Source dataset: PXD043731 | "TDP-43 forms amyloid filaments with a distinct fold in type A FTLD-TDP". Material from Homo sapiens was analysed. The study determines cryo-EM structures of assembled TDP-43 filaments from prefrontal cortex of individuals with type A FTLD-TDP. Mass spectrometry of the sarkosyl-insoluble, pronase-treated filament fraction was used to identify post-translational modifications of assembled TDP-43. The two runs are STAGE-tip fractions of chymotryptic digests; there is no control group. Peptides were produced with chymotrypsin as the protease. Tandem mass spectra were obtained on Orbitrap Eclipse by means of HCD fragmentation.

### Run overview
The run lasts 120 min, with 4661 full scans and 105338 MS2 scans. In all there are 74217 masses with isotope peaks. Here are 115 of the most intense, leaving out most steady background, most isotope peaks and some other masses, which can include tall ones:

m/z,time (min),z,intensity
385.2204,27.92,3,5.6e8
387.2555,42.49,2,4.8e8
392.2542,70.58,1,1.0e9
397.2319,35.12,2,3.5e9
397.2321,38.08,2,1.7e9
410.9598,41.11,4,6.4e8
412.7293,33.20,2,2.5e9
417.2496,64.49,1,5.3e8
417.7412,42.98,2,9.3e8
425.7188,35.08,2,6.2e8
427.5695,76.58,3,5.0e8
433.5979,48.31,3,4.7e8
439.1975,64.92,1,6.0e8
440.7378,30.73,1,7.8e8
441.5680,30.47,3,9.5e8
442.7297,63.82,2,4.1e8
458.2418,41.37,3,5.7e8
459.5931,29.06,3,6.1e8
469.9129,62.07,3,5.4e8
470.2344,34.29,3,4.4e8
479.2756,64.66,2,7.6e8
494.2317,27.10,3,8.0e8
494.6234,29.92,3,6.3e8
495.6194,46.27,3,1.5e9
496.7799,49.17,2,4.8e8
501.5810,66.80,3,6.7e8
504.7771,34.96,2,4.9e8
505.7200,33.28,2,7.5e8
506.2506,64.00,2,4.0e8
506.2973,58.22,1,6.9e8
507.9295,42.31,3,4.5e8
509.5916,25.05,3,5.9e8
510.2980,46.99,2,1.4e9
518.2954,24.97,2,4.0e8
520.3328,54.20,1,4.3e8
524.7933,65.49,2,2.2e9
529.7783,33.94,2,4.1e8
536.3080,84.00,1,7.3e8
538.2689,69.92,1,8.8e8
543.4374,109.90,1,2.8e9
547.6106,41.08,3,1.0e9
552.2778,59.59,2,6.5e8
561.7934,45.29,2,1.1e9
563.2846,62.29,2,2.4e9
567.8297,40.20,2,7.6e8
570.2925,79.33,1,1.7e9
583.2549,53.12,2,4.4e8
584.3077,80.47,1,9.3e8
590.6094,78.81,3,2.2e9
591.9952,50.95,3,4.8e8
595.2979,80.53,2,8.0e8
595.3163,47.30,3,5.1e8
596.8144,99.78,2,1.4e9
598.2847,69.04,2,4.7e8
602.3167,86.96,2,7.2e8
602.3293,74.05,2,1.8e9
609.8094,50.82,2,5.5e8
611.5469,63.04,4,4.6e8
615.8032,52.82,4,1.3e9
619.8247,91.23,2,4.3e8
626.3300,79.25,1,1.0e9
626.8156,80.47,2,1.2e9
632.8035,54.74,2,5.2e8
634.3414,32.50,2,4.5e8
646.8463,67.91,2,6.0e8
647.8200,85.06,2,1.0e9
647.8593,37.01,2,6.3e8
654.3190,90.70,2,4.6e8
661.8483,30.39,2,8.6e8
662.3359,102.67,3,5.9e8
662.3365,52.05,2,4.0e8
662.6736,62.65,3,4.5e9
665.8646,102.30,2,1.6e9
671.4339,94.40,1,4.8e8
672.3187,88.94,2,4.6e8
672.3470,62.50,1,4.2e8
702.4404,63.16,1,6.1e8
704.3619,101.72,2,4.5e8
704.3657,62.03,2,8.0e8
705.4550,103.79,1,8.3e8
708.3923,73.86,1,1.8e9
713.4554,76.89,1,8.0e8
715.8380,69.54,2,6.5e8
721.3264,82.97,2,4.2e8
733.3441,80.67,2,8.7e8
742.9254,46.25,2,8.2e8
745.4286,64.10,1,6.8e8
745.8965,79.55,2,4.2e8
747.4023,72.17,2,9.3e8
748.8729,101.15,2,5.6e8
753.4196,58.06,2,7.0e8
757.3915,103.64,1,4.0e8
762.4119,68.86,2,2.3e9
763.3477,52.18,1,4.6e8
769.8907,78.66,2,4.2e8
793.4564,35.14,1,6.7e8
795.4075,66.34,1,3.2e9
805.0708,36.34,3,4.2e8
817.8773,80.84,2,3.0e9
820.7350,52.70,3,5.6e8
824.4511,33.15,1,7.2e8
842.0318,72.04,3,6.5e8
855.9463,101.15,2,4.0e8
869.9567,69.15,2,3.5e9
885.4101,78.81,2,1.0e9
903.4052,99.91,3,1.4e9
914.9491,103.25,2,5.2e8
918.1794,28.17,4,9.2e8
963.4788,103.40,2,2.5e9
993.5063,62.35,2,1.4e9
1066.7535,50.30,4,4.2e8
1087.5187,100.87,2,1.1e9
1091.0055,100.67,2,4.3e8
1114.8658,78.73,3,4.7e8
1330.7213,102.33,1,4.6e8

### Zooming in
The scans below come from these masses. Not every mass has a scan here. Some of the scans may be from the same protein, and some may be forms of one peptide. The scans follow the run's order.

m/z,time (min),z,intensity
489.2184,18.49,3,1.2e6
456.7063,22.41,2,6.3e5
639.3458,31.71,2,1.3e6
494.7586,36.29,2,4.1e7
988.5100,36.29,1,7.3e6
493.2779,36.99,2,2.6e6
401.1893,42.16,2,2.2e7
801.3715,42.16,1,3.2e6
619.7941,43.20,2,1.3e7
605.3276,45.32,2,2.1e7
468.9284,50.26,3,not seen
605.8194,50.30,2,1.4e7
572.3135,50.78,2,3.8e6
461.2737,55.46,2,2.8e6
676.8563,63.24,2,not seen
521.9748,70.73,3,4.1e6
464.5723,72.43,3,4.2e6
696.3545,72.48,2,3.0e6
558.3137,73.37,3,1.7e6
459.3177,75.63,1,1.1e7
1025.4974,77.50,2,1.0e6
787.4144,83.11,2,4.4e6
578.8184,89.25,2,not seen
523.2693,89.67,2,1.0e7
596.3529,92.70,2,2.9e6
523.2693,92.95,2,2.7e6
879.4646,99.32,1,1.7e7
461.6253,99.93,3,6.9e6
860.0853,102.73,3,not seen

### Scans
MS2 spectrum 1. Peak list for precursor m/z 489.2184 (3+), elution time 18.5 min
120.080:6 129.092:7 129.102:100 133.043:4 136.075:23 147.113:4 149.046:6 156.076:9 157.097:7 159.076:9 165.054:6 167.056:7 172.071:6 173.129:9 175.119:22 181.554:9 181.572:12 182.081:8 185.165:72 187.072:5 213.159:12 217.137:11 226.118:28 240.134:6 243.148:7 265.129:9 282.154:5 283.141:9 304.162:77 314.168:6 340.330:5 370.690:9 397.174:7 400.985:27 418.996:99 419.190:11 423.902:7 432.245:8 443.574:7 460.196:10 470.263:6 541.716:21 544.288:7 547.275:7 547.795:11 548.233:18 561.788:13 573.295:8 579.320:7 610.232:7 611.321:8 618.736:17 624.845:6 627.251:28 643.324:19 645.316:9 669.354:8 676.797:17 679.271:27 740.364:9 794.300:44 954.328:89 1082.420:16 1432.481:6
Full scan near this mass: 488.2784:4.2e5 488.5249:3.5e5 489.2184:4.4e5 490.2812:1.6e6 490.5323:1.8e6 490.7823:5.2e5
What it could be:
#1 LVGNKC[Carbamidomethyl]DMEDER, probability 99%
From: Ras-related protein Rab-3A (RAB3A, P20336) (or a close relative)
Explained peaks: y1 +R (175.12) | y2 +E (304.16) | y3 +D (419.19) | y4 +E (548.23) | y5 +M (679.27) | y6 +D (794.30) | y7 +C[Carbamidomethyl] (954.33) | y8 +K (1082.42) | y8²⁺ (541.72) | y10²⁺ +GN (627.25) | b2 +LV (213.16) | y10-NH3²⁺ (618.74) | a2 (185.17) | VG-CO internal (129.10) | VG internal (157.10) | GN internal (172.07) | GNKC[Carbamidomethyl] internal (460.20) | imm. C(cam) (133.04)

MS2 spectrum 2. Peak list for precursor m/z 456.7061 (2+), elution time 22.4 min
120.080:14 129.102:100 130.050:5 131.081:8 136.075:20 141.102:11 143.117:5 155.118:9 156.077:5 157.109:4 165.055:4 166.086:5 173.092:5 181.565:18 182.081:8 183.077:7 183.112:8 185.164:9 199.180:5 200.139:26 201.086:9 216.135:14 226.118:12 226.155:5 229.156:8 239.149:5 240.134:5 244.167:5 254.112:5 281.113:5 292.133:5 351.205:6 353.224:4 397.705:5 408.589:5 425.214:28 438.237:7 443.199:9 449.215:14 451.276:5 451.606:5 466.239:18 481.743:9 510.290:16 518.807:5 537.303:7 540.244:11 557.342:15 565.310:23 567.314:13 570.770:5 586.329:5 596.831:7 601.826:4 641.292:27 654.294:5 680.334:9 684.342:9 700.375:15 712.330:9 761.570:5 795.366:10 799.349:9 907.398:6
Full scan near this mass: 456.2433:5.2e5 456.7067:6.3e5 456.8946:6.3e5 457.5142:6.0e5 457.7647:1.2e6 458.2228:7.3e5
What it could be:
#1 [Acetyl]-ASATDSRY, probability 99%
From: Ras-related protein Rab-3A (RAB3A, P20336)
Explained peaks: y1 +Y (182.08) | y3 +SR (425.21) | y4 +D (540.24) | y5 +T (641.29) | y6 +A (712.33) | y7 +S (799.35) | b2 +[Acetyl]-AS (201.09) | b2-H2O (183.08) | b3-H2O (254.11) | a2 (173.09) | imm. Y (136.08)

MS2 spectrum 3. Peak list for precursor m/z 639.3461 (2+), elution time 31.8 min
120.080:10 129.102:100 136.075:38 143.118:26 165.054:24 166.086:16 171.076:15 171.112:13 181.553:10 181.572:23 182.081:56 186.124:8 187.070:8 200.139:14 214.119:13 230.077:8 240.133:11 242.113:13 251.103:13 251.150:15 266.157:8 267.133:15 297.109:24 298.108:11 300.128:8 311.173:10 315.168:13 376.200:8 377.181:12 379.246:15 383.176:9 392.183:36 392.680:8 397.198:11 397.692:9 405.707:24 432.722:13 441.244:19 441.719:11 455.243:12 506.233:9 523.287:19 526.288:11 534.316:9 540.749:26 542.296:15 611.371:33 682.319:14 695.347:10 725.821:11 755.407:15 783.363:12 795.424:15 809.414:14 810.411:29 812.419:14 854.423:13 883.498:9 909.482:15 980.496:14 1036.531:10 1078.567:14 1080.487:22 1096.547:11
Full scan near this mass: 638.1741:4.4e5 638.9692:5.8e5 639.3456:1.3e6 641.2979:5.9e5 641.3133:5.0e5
What it could be:
#1 AKDNINVKQTF, probability 90%
From: Ras-related protein Rab-3A (RAB3A, P20336) (or a close relative)
Explained peaks: y1 +F (166.09) | y2 +T (267.13) | y4 +KQ (523.29) | y9 (1078.57) | b2 +AK (200.14) | b3 +D (315.17) | b5 +NI (542.30) | b7 +NV (755.41) | b8 +K (883.50) | y3-H2O (377.18) | imm. F (120.08)

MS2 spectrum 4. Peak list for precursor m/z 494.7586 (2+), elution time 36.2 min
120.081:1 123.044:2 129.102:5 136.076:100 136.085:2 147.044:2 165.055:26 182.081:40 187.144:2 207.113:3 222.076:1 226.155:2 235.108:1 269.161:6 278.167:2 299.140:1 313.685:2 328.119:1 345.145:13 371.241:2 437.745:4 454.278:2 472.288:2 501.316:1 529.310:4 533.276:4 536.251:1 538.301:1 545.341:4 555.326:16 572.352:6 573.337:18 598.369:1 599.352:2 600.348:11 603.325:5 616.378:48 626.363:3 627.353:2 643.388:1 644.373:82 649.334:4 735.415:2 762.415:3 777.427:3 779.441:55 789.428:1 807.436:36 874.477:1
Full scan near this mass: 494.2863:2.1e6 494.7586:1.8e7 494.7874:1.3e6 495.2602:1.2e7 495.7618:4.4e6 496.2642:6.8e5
What it could be:
#1 RTITTAYY, probability 99%
From: Ras-related protein Rab-3A (RAB3A, P20336) (or a close relative)
Explained peaks: y1 +Y (182.08) | y2 +Y (345.15) | b3 +RTI (371.24) | b4 +T (472.29) | b5 +T (573.34) | b6 +A (644.37) | b7 +Y (807.44) | b4-H2O (454.28) | b5-H2O (555.33) | b5-H2O²⁺ (278.17) | b6-H2O (626.36) | b6-NH3 (627.35) | b6-H2O²⁺ (313.69) | b7-H2O (789.43) | a5 (545.34) | a6 (616.38) | a7 (779.44) | AY-CO internal (207.11) | AY internal (235.11) | imm. Y (136.08)

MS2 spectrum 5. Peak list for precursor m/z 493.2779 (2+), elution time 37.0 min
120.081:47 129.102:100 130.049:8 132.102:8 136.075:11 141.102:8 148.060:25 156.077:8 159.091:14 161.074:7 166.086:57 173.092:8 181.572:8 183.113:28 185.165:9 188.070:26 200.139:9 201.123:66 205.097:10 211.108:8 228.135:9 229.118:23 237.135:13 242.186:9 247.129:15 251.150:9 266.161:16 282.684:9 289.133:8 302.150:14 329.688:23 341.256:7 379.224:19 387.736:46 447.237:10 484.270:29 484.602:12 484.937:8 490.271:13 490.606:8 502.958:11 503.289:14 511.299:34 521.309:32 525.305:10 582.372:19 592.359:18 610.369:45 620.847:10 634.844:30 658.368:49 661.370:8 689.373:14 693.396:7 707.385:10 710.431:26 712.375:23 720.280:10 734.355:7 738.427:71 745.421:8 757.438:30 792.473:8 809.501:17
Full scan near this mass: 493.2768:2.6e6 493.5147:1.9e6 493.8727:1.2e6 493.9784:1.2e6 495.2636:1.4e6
What it could be:
#1 EVVHKGGLF, probability 95%
From: Coiled-coil and C2 domain-containing protein 1A (CC2D1A, Q6P1N0)
Explained peaks: y1 +F (166.09) | y5 (521.31) | y6 +H (658.37) | y6²⁺ (329.69) | y7 +V (757.44) | y7²⁺ (379.22) | b2 +EV (229.12) | b7 (707.39) | b2-H2O (211.11) | b4-H2O (447.24) | b7-H2O (689.37) | a2 (201.12) | prec-H2O²⁺ (484.27) | GGL internal (228.14) | imm. F (120.08)

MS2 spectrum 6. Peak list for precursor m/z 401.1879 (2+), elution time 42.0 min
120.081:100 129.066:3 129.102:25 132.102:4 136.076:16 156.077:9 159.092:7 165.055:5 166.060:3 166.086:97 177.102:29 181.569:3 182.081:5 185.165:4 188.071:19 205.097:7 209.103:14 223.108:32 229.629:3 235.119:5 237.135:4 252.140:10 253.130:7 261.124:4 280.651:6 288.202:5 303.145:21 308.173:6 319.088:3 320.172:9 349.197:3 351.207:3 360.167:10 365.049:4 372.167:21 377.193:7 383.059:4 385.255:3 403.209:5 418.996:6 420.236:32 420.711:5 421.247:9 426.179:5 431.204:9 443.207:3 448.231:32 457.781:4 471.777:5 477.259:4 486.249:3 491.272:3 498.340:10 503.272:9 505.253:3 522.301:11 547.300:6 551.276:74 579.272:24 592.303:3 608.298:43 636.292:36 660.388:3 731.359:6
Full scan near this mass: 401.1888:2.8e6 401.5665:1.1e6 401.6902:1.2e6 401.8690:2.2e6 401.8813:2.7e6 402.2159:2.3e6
What it could be:
#1 YRGAMGF, probability 98%
From: Ras-related protein Rab-3A (RAB3A, P20336) (or a close relative)
Explained peaks: y1 +F (166.09) | y2 +G (223.11) | b2 +YR (320.17) | b3 +G (377.19) | b4 +A (448.23) | b5 +M (579.27) | b6 +G (636.29) | y2-H2O (205.10) | b2-NH3 (303.15) | b3-NH3 (360.17) | b4-NH3 (431.20) | a3 (349.20) | a4 (420.24) | a5 (551.28) | a6 (608.30) | GA internal (129.07) | imm. F (120.08) | imm. Y (136.08)

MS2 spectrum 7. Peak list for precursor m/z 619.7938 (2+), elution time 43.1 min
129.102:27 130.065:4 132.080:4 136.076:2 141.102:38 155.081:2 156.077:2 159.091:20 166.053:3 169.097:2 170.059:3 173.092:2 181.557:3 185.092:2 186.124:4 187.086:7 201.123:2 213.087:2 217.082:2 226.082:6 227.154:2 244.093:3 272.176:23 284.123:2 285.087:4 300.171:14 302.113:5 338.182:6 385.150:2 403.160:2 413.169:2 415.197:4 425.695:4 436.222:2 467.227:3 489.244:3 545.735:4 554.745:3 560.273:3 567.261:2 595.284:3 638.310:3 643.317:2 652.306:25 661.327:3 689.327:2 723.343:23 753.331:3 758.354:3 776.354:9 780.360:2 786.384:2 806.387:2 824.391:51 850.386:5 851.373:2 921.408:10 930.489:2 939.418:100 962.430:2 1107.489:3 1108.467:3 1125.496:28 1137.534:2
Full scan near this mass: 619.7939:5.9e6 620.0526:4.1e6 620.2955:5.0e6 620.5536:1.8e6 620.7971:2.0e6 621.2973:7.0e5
What it could be:
#1 IWDTAGQERY, probability 98%
From: Ras-related protein Rab-3A (RAB3A, P20336) (or a close relative)
Explained peaks: y2 +RY (338.18) | y3 +E (467.23) | y4 +Q (595.28) | y5 +G (652.31) | y6 +A (723.34) | y7 +T (824.39) | y8 +D (939.42) | y9 +W (1125.50) | b2 +IW (300.17) | b3 +D (415.20) | y7-H2O (806.39) | y8-H2O (921.41) | y9-H2O (1107.49) | y9-NH3 (1108.47) | a2 (272.18) | TA-H2O internal (155.08) | TA internal (173.09) | DT internal (217.08) | WD internal (302.11) | WDT-H2O internal (385.15) | WDT internal (403.16) | imm. Y (136.08) | imm. W (159.09)

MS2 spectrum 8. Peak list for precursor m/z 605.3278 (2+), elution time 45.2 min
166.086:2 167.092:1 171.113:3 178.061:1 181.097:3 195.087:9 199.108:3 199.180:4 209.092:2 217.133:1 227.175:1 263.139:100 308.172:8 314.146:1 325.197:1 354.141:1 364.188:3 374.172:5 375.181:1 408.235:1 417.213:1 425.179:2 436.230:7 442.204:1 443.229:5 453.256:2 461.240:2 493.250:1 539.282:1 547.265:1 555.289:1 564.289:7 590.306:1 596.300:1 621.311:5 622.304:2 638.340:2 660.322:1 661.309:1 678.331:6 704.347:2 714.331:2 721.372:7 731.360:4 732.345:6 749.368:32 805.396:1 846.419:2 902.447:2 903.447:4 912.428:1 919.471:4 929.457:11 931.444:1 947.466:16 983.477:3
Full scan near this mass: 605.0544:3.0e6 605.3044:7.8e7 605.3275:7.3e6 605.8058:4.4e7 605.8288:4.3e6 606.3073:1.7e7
What it could be:
#1 IIGNSSVGKTSF, probability 45%
#2 LIGNSSVGKTSF, probability 45%
From: Ras-related protein Rab-3A (RAB3A, P20336) (or a close relative)
Explained peaks under the best match: y1 +F (166.09) | y5 (539.28) | y10 (983.48) | b2 +II (227.18) | a2 (199.18)
Further peaks fit a co-eluting peptide: GHLQQGGAPTPF [z=2] - b2 (195.09) | y2 (263.14) | b3 (308.17) | y3 (364.19) | b4 (436.23) | y4 (461.24) | b5 (564.29) | b6 (621.31) | b7 (678.33) | b8 (749.37) | b9 (846.42) | b10 (947.47)

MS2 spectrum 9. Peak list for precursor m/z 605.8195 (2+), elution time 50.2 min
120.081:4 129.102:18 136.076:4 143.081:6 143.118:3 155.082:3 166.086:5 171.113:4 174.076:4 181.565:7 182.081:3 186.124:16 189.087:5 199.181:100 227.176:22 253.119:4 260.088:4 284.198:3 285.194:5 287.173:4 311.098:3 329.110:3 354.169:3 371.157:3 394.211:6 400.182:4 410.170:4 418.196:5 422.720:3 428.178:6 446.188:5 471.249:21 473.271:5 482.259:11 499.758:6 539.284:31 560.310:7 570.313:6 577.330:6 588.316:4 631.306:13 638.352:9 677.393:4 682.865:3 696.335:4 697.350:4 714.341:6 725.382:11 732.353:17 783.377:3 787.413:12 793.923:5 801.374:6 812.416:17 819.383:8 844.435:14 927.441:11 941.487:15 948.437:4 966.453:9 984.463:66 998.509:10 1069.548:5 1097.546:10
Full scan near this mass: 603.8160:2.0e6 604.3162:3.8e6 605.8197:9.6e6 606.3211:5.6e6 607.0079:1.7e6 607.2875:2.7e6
What it could be:
#1 IIGN[Deamidated]SSVGKTSF, probability 65%
#2 LIGN[Deamidated]SSVGKTSF, probability 30%
From: Ras-related protein Rab-3A (RAB3A, P20336) (or a close relative)
Explained peaks under the best match: y1 +F (166.09) | y2 +S (253.12) | y3 +T (354.17) | y4 +K (482.26) | y5 +G (539.28) | y6 +V (638.35) | y7 +S (725.38) | y8 +S (812.42) | y9 +N[Deamidated] (927.44) | y10 +G (984.46) | y11 +I (1097.55) | b2 +II (227.18) | b3 +G (284.20) | y10-H2O (966.45) | b10-NH3 (941.49) | b10-NH3²⁺ (471.25) | a2 (199.18) | IG-CO internal (143.12) | IG internal (171.11) | GK internal (186.12) | TS internal (189.09) | GN[Deamidated]S internal (260.09) | VGK internal (285.19) | GKT internal (287.17) | imm. F (120.08)

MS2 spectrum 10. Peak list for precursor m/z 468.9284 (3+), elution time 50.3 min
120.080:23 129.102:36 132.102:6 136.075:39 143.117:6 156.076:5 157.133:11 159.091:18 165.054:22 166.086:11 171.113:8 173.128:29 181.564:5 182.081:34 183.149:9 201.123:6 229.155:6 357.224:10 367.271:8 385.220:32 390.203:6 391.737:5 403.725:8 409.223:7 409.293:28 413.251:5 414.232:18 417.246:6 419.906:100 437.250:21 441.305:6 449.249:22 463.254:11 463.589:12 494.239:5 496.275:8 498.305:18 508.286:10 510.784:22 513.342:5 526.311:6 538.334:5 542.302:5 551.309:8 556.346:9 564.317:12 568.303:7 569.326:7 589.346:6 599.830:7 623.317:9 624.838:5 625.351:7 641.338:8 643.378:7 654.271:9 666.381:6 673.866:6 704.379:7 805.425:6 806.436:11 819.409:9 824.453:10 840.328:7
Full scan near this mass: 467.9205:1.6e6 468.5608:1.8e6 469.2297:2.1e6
What it could be:
#1 RIDIAGRDVSRF, probability 99%
From: Alpha-centractin (ACTR1A, P61163)
Explained peaks: y1 +F (166.09) | y3 +SR (409.22) | y4 +V (508.29) | y5 +D (623.32) | y9²⁺ (510.78) | y10²⁺ +D (568.30) | y11²⁺ +I (624.84) | b3 +RID (385.22) | b4 +I (498.31) | b7²⁺ +AGR (391.74) | b8²⁺ +D (449.25) | b10²⁺ +VS (542.30) | y7-NH3 (819.41) | a3 (357.22) | prec-NH3³⁺ (463.25) | imm. F (120.08) | prec-NH3³⁺ M+1 (463.59)

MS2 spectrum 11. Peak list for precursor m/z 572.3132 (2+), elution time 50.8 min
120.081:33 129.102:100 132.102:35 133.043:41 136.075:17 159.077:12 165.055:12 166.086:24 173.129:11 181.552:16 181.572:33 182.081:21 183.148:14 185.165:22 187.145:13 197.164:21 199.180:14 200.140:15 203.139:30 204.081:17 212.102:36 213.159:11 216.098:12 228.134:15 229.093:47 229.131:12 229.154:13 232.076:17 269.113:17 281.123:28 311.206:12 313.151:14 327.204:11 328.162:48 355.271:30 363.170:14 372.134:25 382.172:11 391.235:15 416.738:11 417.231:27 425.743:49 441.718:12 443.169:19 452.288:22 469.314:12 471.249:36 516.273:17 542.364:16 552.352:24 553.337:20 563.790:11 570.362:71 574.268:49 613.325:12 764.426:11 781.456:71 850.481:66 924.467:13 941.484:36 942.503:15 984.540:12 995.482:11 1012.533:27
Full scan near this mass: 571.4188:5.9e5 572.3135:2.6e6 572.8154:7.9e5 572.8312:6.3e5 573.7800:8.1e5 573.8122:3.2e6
What it could be:
#1 KILNTPNC[Carbamidomethyl]AL, probability 99%
From: Stromal cell-derived factor 1 (CXCL12, P48061)
Explained peaks: y1 +L (132.10) | y2 +A (203.14) | y3 +C[Carbamidomethyl] (363.17) | y5 +PN (574.27) | b3 +KIL (355.27) | b4 +N (469.31) | b5 +T (570.36) | b7 +PN (781.46) | b7²⁺ (391.24) | b8 +C[Carbamidomethyl] (941.48) | b8²⁺ (471.25) | b9 +A (1012.53) | b4-NH3 (452.29) | b5-H2O (552.35) | b5-NH3 (553.34) | b7-NH3 (764.43) | b8-NH3 (924.47) | b9-NH3 (995.48) | a5 (542.36) | prec-NH3²⁺ (563.79) | NTP internal (313.15) | PNC[Carbamidomethyl] internal (372.13) | PNC[Carbamidomethyl]A internal (443.17) | imm. C(cam) (133.04)

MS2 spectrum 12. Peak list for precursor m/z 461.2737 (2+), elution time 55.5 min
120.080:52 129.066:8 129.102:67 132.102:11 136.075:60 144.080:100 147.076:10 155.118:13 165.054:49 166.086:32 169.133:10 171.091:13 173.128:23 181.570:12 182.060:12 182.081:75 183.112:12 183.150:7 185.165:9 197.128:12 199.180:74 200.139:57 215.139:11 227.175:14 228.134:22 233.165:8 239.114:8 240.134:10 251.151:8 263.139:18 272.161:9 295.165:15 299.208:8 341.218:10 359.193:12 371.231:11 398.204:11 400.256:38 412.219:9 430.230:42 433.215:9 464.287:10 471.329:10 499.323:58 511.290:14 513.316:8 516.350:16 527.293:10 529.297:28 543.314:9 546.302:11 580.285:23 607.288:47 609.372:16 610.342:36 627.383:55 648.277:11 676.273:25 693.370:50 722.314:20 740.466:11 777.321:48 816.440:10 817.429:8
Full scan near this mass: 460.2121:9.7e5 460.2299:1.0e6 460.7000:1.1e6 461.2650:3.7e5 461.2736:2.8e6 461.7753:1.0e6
What it could be:
#1 KSALVQIY, probability 85%
From: 5'-AMP-activated protein kinase subunit gamma-1 (PRKAG1, P54619)
Explained peaks: y1 +Y (182.08) | y2 +I (295.17) | b4 (400.26) | b5 +V (499.32) | b6 +Q (627.38) | b7 +I (740.47) | b6-H2O (609.37) | a5 (471.33) | SAL internal (272.16) | LVQ internal (341.22) | SALV internal (371.23) | imm. Y (136.08)

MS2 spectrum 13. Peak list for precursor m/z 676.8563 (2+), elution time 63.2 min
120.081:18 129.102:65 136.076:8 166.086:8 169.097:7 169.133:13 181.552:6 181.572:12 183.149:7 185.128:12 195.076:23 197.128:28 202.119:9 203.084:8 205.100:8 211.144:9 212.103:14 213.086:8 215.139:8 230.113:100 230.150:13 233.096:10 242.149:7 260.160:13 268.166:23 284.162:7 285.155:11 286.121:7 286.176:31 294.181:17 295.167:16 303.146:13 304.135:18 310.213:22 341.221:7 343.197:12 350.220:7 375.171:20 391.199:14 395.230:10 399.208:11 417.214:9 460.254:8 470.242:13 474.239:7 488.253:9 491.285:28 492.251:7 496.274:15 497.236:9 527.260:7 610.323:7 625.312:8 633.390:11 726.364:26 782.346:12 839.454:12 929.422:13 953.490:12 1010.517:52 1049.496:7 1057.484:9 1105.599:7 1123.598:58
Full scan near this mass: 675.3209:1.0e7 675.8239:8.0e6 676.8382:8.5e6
What it could be:
#1 TQLGNITETTKF, probability 99%
From: Coiled-coil and C2 domain-containing protein 1A (CC2D1A, Q6P1N0)
Explained peaks: y1 +F (166.09) | y2 +K (294.18) | y3 +T (395.23) | y4 +T (496.27) | y5 +E (625.31) | y6 +T (726.36) | y7 +I (839.45) | y8 +N (953.49) | y9 +G (1010.52) | y10 +L (1123.60) | b2 +TQ (230.11) | b3 +L (343.20) | y10-H2O (1105.60) | b2-H2O (212.10) | b2-NH3 (213.09) | b5-NH3 (497.24) | b6-NH3 (610.32) | a2 (202.12) | LGN internal (285.16) | imm. F (120.08)

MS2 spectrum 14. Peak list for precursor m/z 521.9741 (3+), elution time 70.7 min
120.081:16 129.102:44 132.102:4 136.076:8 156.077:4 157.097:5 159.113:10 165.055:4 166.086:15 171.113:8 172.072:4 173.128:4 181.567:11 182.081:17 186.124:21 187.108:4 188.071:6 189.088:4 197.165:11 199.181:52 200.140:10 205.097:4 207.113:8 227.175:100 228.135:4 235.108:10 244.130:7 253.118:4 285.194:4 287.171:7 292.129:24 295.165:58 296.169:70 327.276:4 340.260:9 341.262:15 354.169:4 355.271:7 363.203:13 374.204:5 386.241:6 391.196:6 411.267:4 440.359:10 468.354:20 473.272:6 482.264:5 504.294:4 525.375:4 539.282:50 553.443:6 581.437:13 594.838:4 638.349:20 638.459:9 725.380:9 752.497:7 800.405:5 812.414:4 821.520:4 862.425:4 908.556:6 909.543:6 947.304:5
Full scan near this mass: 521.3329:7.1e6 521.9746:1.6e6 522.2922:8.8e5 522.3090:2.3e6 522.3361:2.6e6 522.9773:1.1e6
What it could be:
#1 KLLIIGNSSVGKTSF, probability 35%
#2 KLLLIGNSSVGKTSF, probability 30%
#3 KILIIGNSSVGKTSF, probability 30%
From: Ras-related protein Rab-3A (RAB3A, P20336) (or a close relative)
Explained peaks under the best match: y1 +F (166.09) | y2 +S (253.12) | y3 +T (354.17) | y4 +K (482.26) | y5 +G (539.28) | y6 +V (638.35) | y7 +S (725.38) | y8 +S (812.41) | b3 +KLL (355.27) | b4 +I (468.35) | b5 +I (581.44) | b6 +G (638.46) | b7 +N (752.50) | y2-H2O (235.11) | b8-H2O (821.52) | b8-H2O²⁺ (411.27) | b9-H2O (908.56) | b9-NH3 (909.54) | a3 (327.28) | a4 (440.36) | a5 (553.44) | SVG internal (244.13) | VGK internal (285.19) | GKT internal (287.17) | LLI internal (340.26) | GKTS internal (374.20) | VGKT internal (386.24) | imm. F (120.08)

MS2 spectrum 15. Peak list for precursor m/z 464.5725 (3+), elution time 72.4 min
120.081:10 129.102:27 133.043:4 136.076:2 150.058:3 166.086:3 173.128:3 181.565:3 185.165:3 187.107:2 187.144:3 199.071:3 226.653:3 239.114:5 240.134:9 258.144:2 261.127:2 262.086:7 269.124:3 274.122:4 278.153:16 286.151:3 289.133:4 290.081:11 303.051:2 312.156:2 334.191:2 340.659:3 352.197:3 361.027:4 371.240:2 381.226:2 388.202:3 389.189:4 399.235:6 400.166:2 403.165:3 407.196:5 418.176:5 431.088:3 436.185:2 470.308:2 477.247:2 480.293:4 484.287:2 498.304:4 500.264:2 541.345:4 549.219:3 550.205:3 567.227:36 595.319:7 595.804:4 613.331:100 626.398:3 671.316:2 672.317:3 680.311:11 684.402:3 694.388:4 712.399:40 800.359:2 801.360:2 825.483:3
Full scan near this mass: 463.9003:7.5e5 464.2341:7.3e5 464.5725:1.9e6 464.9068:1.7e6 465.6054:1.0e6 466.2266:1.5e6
What it could be:
#1 ERLVDVIC[Carbamidomethyl]EKM, probability 99%
From: Ras-related protein Rab-3A (RAB3A, P20336) (or a close relative)
Explained peaks: y1 +M (150.06) | y2 +K (278.15) | y3 +E (407.20) | y4 +C[Carbamidomethyl] (567.23) | y5 +I (680.31) | y5²⁺ (340.66) | b2 +ER (286.15) | b3 +L (399.24) | b4 +V (498.30) | b5 +D (613.33) | b6 +V (712.40) | b7 +I (825.48) | y2-NH3 (261.13) | y3-H2O (389.19) | y4-H2O (549.22) | y4-NH3 (550.21) | b2-NH3 (269.12) | b3-H2O (381.23) | b4-H2O (480.29) | b5-H2O (595.32) | b6-H2O (694.39) | a3 (371.24) | a4 (470.31) | a6 (684.40) | EK-H2O internal (240.13) | EK internal (258.14) | C[Carbamidomethyl]E-CO internal (262.09) | IC[Carbamidomethyl] internal (274.12) | C[Carbamidomethyl]E internal (290.08) | C[Carbamidomethyl]EK-H2O internal (400.17) | IC[Carbamidomethyl]E internal (403.17) | C[Carbamidomethyl]EK internal (418.18) | RLVD internal (484.29) | imm. C(cam) (133.04)

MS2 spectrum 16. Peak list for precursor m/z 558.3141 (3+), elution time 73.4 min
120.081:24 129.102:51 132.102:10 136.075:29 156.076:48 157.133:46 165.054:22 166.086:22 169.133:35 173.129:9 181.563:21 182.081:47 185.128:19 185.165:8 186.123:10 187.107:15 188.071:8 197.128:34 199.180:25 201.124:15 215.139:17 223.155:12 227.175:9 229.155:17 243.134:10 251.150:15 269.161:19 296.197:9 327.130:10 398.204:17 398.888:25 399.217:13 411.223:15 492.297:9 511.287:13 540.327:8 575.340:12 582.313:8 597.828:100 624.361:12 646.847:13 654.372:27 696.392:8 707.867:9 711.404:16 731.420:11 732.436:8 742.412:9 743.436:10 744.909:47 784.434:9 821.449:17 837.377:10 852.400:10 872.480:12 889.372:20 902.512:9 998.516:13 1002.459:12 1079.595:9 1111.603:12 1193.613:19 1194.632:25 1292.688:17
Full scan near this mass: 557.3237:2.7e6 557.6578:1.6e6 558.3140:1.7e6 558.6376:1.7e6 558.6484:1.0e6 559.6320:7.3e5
What it could be:
#1 ALPVVDEKGRVVDIY, probability 90%
From: 5'-AMP-activated protein kinase subunit gamma-1 (PRKAG1, P54619)
Explained peaks: y1 +Y (182.08) | y7 (821.45) | y7²⁺ (411.22) | y10 +DEK (1193.61) | y11 +V (1292.69) | y11²⁺ (646.85) | y12²⁺ +V (696.39) | y13²⁺ +P (744.91) | b2 +AL (185.13) | a2 (157.13) | PVV internal (296.20) | imm. Y (136.08)

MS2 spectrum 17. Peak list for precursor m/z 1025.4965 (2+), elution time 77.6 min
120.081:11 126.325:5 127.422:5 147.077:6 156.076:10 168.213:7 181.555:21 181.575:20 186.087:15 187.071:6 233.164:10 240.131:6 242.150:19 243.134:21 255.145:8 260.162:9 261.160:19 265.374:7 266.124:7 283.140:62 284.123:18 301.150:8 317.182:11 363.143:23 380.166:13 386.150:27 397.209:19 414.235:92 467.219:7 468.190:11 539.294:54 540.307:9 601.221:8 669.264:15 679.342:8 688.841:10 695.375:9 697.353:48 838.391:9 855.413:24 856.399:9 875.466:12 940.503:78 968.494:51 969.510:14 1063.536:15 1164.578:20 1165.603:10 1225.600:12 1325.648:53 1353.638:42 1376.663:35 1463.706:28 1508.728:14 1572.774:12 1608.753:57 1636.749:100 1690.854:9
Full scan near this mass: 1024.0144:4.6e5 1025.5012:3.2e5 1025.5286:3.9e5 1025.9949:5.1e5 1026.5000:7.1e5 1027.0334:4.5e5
What it could be:
#1 IRGPDGVC[Carbamidomethyl]IPC[Carbamidomethyl]QPGEPGQL, probability 99%
From: Long-chain fatty acid transport protein 4 (SLC27A4, Q6P1M0)
Explained peaks: y2 +QL (260.16) | y3 +G (317.18) | y4 +P (414.24) | y7 +PGE (697.35) | b5 (539.29) | b7 +GV (695.38) | b8 +C[Carbamidomethyl] (855.41) | b9 +I (968.49) | b12 +PC[Carbamidomethyl]Q (1353.64) | b15 +PGE (1636.75) | y2-H2O (242.15) | y2-NH3 (243.13) | y4-NH3 (397.21) | y7-H2O (679.34) | b8-NH3 (838.39) | a9 (940.50) | a12 (1325.65) | a15 (1608.75) | GQ internal (186.09) | GE internal (187.07) | QPG internal (283.14) | PGE internal (284.12) | PC[Carbamidomethyl]Q internal (386.15) | PC[Carbamidomethyl]QPGE internal (669.26)

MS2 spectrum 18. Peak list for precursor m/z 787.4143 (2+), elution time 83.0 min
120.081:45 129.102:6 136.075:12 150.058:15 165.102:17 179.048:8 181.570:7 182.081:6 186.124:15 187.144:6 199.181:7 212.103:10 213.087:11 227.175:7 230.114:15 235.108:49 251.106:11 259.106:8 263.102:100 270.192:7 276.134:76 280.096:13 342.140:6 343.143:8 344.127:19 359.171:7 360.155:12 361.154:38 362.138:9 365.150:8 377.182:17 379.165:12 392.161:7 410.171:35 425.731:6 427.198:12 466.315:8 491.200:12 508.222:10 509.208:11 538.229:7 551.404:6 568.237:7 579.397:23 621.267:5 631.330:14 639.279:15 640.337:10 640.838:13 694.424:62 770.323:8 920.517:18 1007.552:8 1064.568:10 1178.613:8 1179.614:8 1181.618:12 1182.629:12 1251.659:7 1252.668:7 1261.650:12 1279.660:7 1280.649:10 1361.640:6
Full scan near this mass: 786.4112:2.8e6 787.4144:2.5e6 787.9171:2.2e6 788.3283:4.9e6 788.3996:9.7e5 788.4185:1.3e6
What it could be:
#1 RLPVIDPESGNTLY, probability 99%
From: 5'-AMP-activated protein kinase subunit gamma-1 (PRKAG1, P54619)
Explained peaks: y1 +Y (182.08) | b2 +RL (270.19) | b4 +PV (466.32) | b5 +I (579.40) | b6 +D (694.42) | b8 +PE (920.52) | b9 +S (1007.55) | b10 +G (1064.57) | b11 +N (1178.61) | b12 +T (1279.66) | b12²⁺ (640.34) | b12-H2O (1261.65) | b12-H2O²⁺ (631.33) | a5 (551.40) | a12 (1251.66) | imm. Y (136.08) | b12²⁺ M+1 (640.84) | b11 M+1 (1179.61) | a12 M+1 (1252.67)

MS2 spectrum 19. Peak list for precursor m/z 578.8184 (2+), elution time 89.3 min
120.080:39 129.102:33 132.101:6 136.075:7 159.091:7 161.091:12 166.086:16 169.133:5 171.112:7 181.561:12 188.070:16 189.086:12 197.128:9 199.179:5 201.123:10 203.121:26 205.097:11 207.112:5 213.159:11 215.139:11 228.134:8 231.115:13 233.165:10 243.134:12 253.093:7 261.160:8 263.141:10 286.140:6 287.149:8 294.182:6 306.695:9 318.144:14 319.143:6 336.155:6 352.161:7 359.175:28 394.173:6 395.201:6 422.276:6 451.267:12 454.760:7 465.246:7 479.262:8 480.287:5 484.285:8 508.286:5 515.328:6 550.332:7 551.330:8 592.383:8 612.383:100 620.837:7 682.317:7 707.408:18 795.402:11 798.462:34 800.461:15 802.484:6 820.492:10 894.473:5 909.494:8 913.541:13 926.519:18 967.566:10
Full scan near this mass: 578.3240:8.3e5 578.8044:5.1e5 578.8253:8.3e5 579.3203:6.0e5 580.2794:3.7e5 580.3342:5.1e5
What it could be:
#1 MVQWPGGRIL, probability 99%
From: Constitutive coactivator of PPAR-gamma-like protein 2 (FAM120C, Q9NX05)
Explained peaks: y1 +L (132.10) | y5 (515.33) | y6 +P (612.38) | y6²⁺ (306.70) | y7 +W (798.46) | y8 +Q (926.52) | b2 +MV (231.12) | b3 +Q (359.18) | y8-NH3 (909.49) | a2 (203.12) | imm. W (159.09)

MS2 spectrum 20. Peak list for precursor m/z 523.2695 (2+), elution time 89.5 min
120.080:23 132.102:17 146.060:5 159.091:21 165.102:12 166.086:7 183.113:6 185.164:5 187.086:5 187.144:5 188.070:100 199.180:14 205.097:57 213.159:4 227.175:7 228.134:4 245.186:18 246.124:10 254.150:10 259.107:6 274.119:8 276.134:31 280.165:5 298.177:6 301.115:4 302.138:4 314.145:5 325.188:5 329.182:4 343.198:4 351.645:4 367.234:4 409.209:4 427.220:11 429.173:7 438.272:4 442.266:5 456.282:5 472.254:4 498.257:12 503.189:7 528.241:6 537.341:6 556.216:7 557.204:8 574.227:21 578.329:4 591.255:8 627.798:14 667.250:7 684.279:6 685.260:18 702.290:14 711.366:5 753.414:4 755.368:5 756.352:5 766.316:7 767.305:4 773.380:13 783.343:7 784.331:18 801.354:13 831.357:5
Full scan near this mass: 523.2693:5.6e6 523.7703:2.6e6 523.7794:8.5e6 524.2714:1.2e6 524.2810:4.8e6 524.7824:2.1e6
What it could be:
#1 SWDNAQVIL, probability 50%
#2 SWDNAQVLL, probability 50%
From: Ras-related protein Rab-3A (RAB3A, P20336) (or a close relative)
Explained peaks under the best match: y1 +L (132.10) | y2 +I (245.19) | b2 +SW (274.12) | b4 +DN (503.19) | b5 +A (574.23) | b6 +Q (702.29) | b7 +V (801.35) | y2-H2O (227.18) | b5-H2O (556.22) | b5-NH3 (557.20) | b6-H2O (684.28) | b6-NH3 (685.26) | b7-H2O (783.34) | b7-NH3 (784.33) | a2 (246.12) | DNA internal (301.12) | NAQ internal (314.15) | DNAQ internal (429.17) | imm. W (159.09)

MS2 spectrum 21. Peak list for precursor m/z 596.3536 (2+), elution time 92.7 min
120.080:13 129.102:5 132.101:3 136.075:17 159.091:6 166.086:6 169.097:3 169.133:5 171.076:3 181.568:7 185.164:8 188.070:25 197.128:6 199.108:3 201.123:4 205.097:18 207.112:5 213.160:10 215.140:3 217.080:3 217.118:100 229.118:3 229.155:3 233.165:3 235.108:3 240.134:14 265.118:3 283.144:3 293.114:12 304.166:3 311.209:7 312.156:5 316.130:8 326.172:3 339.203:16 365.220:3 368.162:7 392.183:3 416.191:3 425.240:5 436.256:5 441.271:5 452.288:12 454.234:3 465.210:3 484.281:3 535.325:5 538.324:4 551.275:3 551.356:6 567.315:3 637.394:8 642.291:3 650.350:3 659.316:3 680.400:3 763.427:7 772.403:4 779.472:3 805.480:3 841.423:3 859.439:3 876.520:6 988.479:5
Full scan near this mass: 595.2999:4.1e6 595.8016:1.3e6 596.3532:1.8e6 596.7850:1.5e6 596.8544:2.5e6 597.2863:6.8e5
What it could be:
#1 LVIDPVPAAVPT, probability 99%
From: Coiled-coil and C2 domain-containing protein 1A (CC2D1A, Q6P1N0)
Explained peaks: y2 +PT (217.12) | b2 +LV (213.16) | b4 +ID (441.27) | b5 +P (538.32) | b6 +V (637.39) | b8 +PA (805.48) | b9 +A (876.52) | y2-H2O (199.11) | a2 (185.16) | PAA internal (240.13) | DPV internal (312.16) | IDP internal (326.17) | VPAA internal (339.20) | PVPA internal (365.22) | VIDP internal (425.24) | PVPAA internal (436.26) | PVPAAV internal (535.33)

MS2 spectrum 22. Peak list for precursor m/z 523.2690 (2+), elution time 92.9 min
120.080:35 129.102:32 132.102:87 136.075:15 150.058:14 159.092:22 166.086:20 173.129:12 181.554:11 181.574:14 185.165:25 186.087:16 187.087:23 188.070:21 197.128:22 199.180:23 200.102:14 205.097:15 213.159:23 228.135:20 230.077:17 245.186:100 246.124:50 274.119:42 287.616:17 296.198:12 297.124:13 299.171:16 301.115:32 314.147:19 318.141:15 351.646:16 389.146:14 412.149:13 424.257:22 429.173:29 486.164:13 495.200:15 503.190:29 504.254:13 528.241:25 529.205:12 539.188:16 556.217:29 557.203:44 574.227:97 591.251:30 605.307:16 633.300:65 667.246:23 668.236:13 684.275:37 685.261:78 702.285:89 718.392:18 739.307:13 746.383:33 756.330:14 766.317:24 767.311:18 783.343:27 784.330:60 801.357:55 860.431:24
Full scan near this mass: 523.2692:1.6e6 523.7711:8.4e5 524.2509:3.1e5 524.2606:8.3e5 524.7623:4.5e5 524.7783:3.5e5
What it could be:
#1 SWDNAQVIL, probability 50%
#2 SWDNAQVLL, probability 50%
From: Ras-related protein Rab-3A (RAB3A, P20336) (or a close relative)
Explained peaks under the best match: y1 +L (132.10) | y2 +I (245.19) | b2 +SW (274.12) | b3 +D (389.15) | b4 +N (503.19) | b5 +A (574.23) | b6 +Q (702.29) | b7 +V (801.36) | b4-NH3 (486.16) | b5-H2O (556.22) | b5-NH3 (557.20) | b6-H2O (684.28) | b6-NH3 (685.26) | b7-H2O (783.34) | b7-NH3 (784.33) | a2 (246.12) | VI-CO internal (185.17) | NA internal (186.09) | AQ internal (200.10) | VI internal (213.16) | QV internal (228.14) | DN internal (230.08) | AQV internal (299.17) | DNA internal (301.12) | NAQ internal (314.15) | DNAQ internal (429.17) | imm. W (159.09)

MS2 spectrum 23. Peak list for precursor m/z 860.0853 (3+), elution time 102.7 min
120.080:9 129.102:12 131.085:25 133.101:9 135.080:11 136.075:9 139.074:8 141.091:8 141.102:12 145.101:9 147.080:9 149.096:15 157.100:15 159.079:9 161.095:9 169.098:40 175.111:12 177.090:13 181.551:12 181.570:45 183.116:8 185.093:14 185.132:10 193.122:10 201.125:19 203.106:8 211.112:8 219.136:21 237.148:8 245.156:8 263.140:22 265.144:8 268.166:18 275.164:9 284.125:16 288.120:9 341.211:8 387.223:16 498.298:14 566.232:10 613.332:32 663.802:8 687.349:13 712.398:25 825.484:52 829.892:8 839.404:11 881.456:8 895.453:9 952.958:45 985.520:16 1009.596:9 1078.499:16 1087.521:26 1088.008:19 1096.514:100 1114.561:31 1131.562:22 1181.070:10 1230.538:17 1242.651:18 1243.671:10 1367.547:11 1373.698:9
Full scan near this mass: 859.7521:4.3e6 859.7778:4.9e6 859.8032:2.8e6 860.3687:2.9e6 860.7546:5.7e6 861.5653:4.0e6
Relative to scan 15, this peptide measures about 1186.54 Da heavier. The peaks in common include scan 15's b4, b5, b6 and b7.
What it could be:
#1 ERLVDVIC[Carbamidomethyl]EKMSESLDTADPAVT, probability 99%
From: Ras-related protein Rab-3A (RAB3A, P20336)
Explained peaks: y2 +VT (219.14) | y4 +PA (387.22) | b4 (498.30) | b5 +D (613.33) | b6 +V (712.40) | b7 +I (825.48) | b8 +C[Carbamidomethyl] (985.52) | b9 +E (1114.56) | b10 +K (1242.65) | b11 +M (1373.70) | b11²⁺ (687.35) | b15²⁺ (895.45) | b16²⁺ +D (952.96) | b19²⁺ +TAD (1096.51) | y2-H2O (201.13) | b14-H2O²⁺ (829.89) | b19-H2O²⁺ (1087.52) | b19-NH3²⁺ (1088.01) | PA-CO internal (141.10) | PA internal (169.10) | PAV internal (268.17) | ADP internal (284.13) | DTA internal (288.12)

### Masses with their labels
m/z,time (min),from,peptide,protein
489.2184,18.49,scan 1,LVGNKC[Carbamidomethyl]DMEDER,RAB3A (or a close relative)
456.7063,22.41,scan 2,[Acetyl]-ASATDSRY,RAB3A
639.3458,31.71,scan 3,AKDNINVKQTF,RAB3A (or a close relative)
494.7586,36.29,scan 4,RTITTAYY,RAB3A (or a close relative)
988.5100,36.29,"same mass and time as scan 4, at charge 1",RTITTAYY,RAB3A (or a close relative)
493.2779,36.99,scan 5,EVVHKGGLF,CC2D1A
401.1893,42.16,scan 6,YRGAMGF,RAB3A (or a close relative)
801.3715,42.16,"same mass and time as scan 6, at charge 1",YRGAMGF,RAB3A (or a close relative)
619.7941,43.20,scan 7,IWDTAGQERY,RAB3A (or a close relative)
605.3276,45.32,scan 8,IIGNSSVGKTSF (I or L uncertain),RAB3A (or a close relative)
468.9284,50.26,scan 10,RIDIAGRDVSRF,ACTR1A
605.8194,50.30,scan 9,IIGN[Deamidated]SSVGKTSF (I or L uncertain),RAB3A (or a close relative)
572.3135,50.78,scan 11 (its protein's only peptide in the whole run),KILNTPNC[Carbamidomethyl]AL,CXCL12 (rests on one peptide)
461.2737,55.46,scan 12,KSALVQIY,PRKAG1
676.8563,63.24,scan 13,TQLGNITETTKF,CC2D1A
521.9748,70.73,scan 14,KLLIIGNSSVGKTSF (I or L uncertain),RAB3A (or a close relative)
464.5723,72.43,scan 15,ERLVDVIC[Carbamidomethyl]EKM,RAB3A (or a close relative)
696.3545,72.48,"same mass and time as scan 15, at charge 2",ERLVDVIC[Carbamidomethyl]EKM,RAB3A (or a close relative)
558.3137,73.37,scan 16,ALPVVDEKGRVVDIY,PRKAG1
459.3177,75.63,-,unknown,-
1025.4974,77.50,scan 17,IRGPDGVC[Carbamidomethyl]IPC[Carbamidomethyl]QPGEPGQL,SLC27A4
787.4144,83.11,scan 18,RLPVIDPESGNTLY,PRKAG1
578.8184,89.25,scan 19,MVQWPGGRIL,FAM120C
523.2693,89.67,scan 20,SWDNAQVIL (I or L uncertain),RAB3A (or a close relative)
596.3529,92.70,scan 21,LVIDPVPAAVPT,CC2D1A
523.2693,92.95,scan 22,SWDNAQVIL (I or L uncertain),RAB3A (or a close relative)
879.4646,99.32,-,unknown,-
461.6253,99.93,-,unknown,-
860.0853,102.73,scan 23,ERLVDVIC[Carbamidomethyl]EKMSESLDTADPAVT,RAB3A

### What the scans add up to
- Scans 1, 2, 3, 4, 6, 7, 8, 9, 14, 15, 20, 22 and 23: 11 peptides of Ras-related protein Rab-3A (RAB3A, P20336). These scans cover residues 2-9, 24-38, 75-98, 124-143 and 166-199 of its 220 residues. 9 of the peptides could also come from a close relative.
- Scans 5, 13 and 21: 3 peptides of Coiled-coil and C2 domain-containing protein 1A (CC2D1A, Q6P1N0). These scans cover residues 598-609, 737-745 and 807-818 of its 951 residues.
- Scans 12, 16 and 18: 3 peptides of 5'-AMP-activated protein kinase subunit gamma-1 (PRKAG1, P54619). These scans cover residues 100-107, 152-165 and 227-241 of its 331 residues.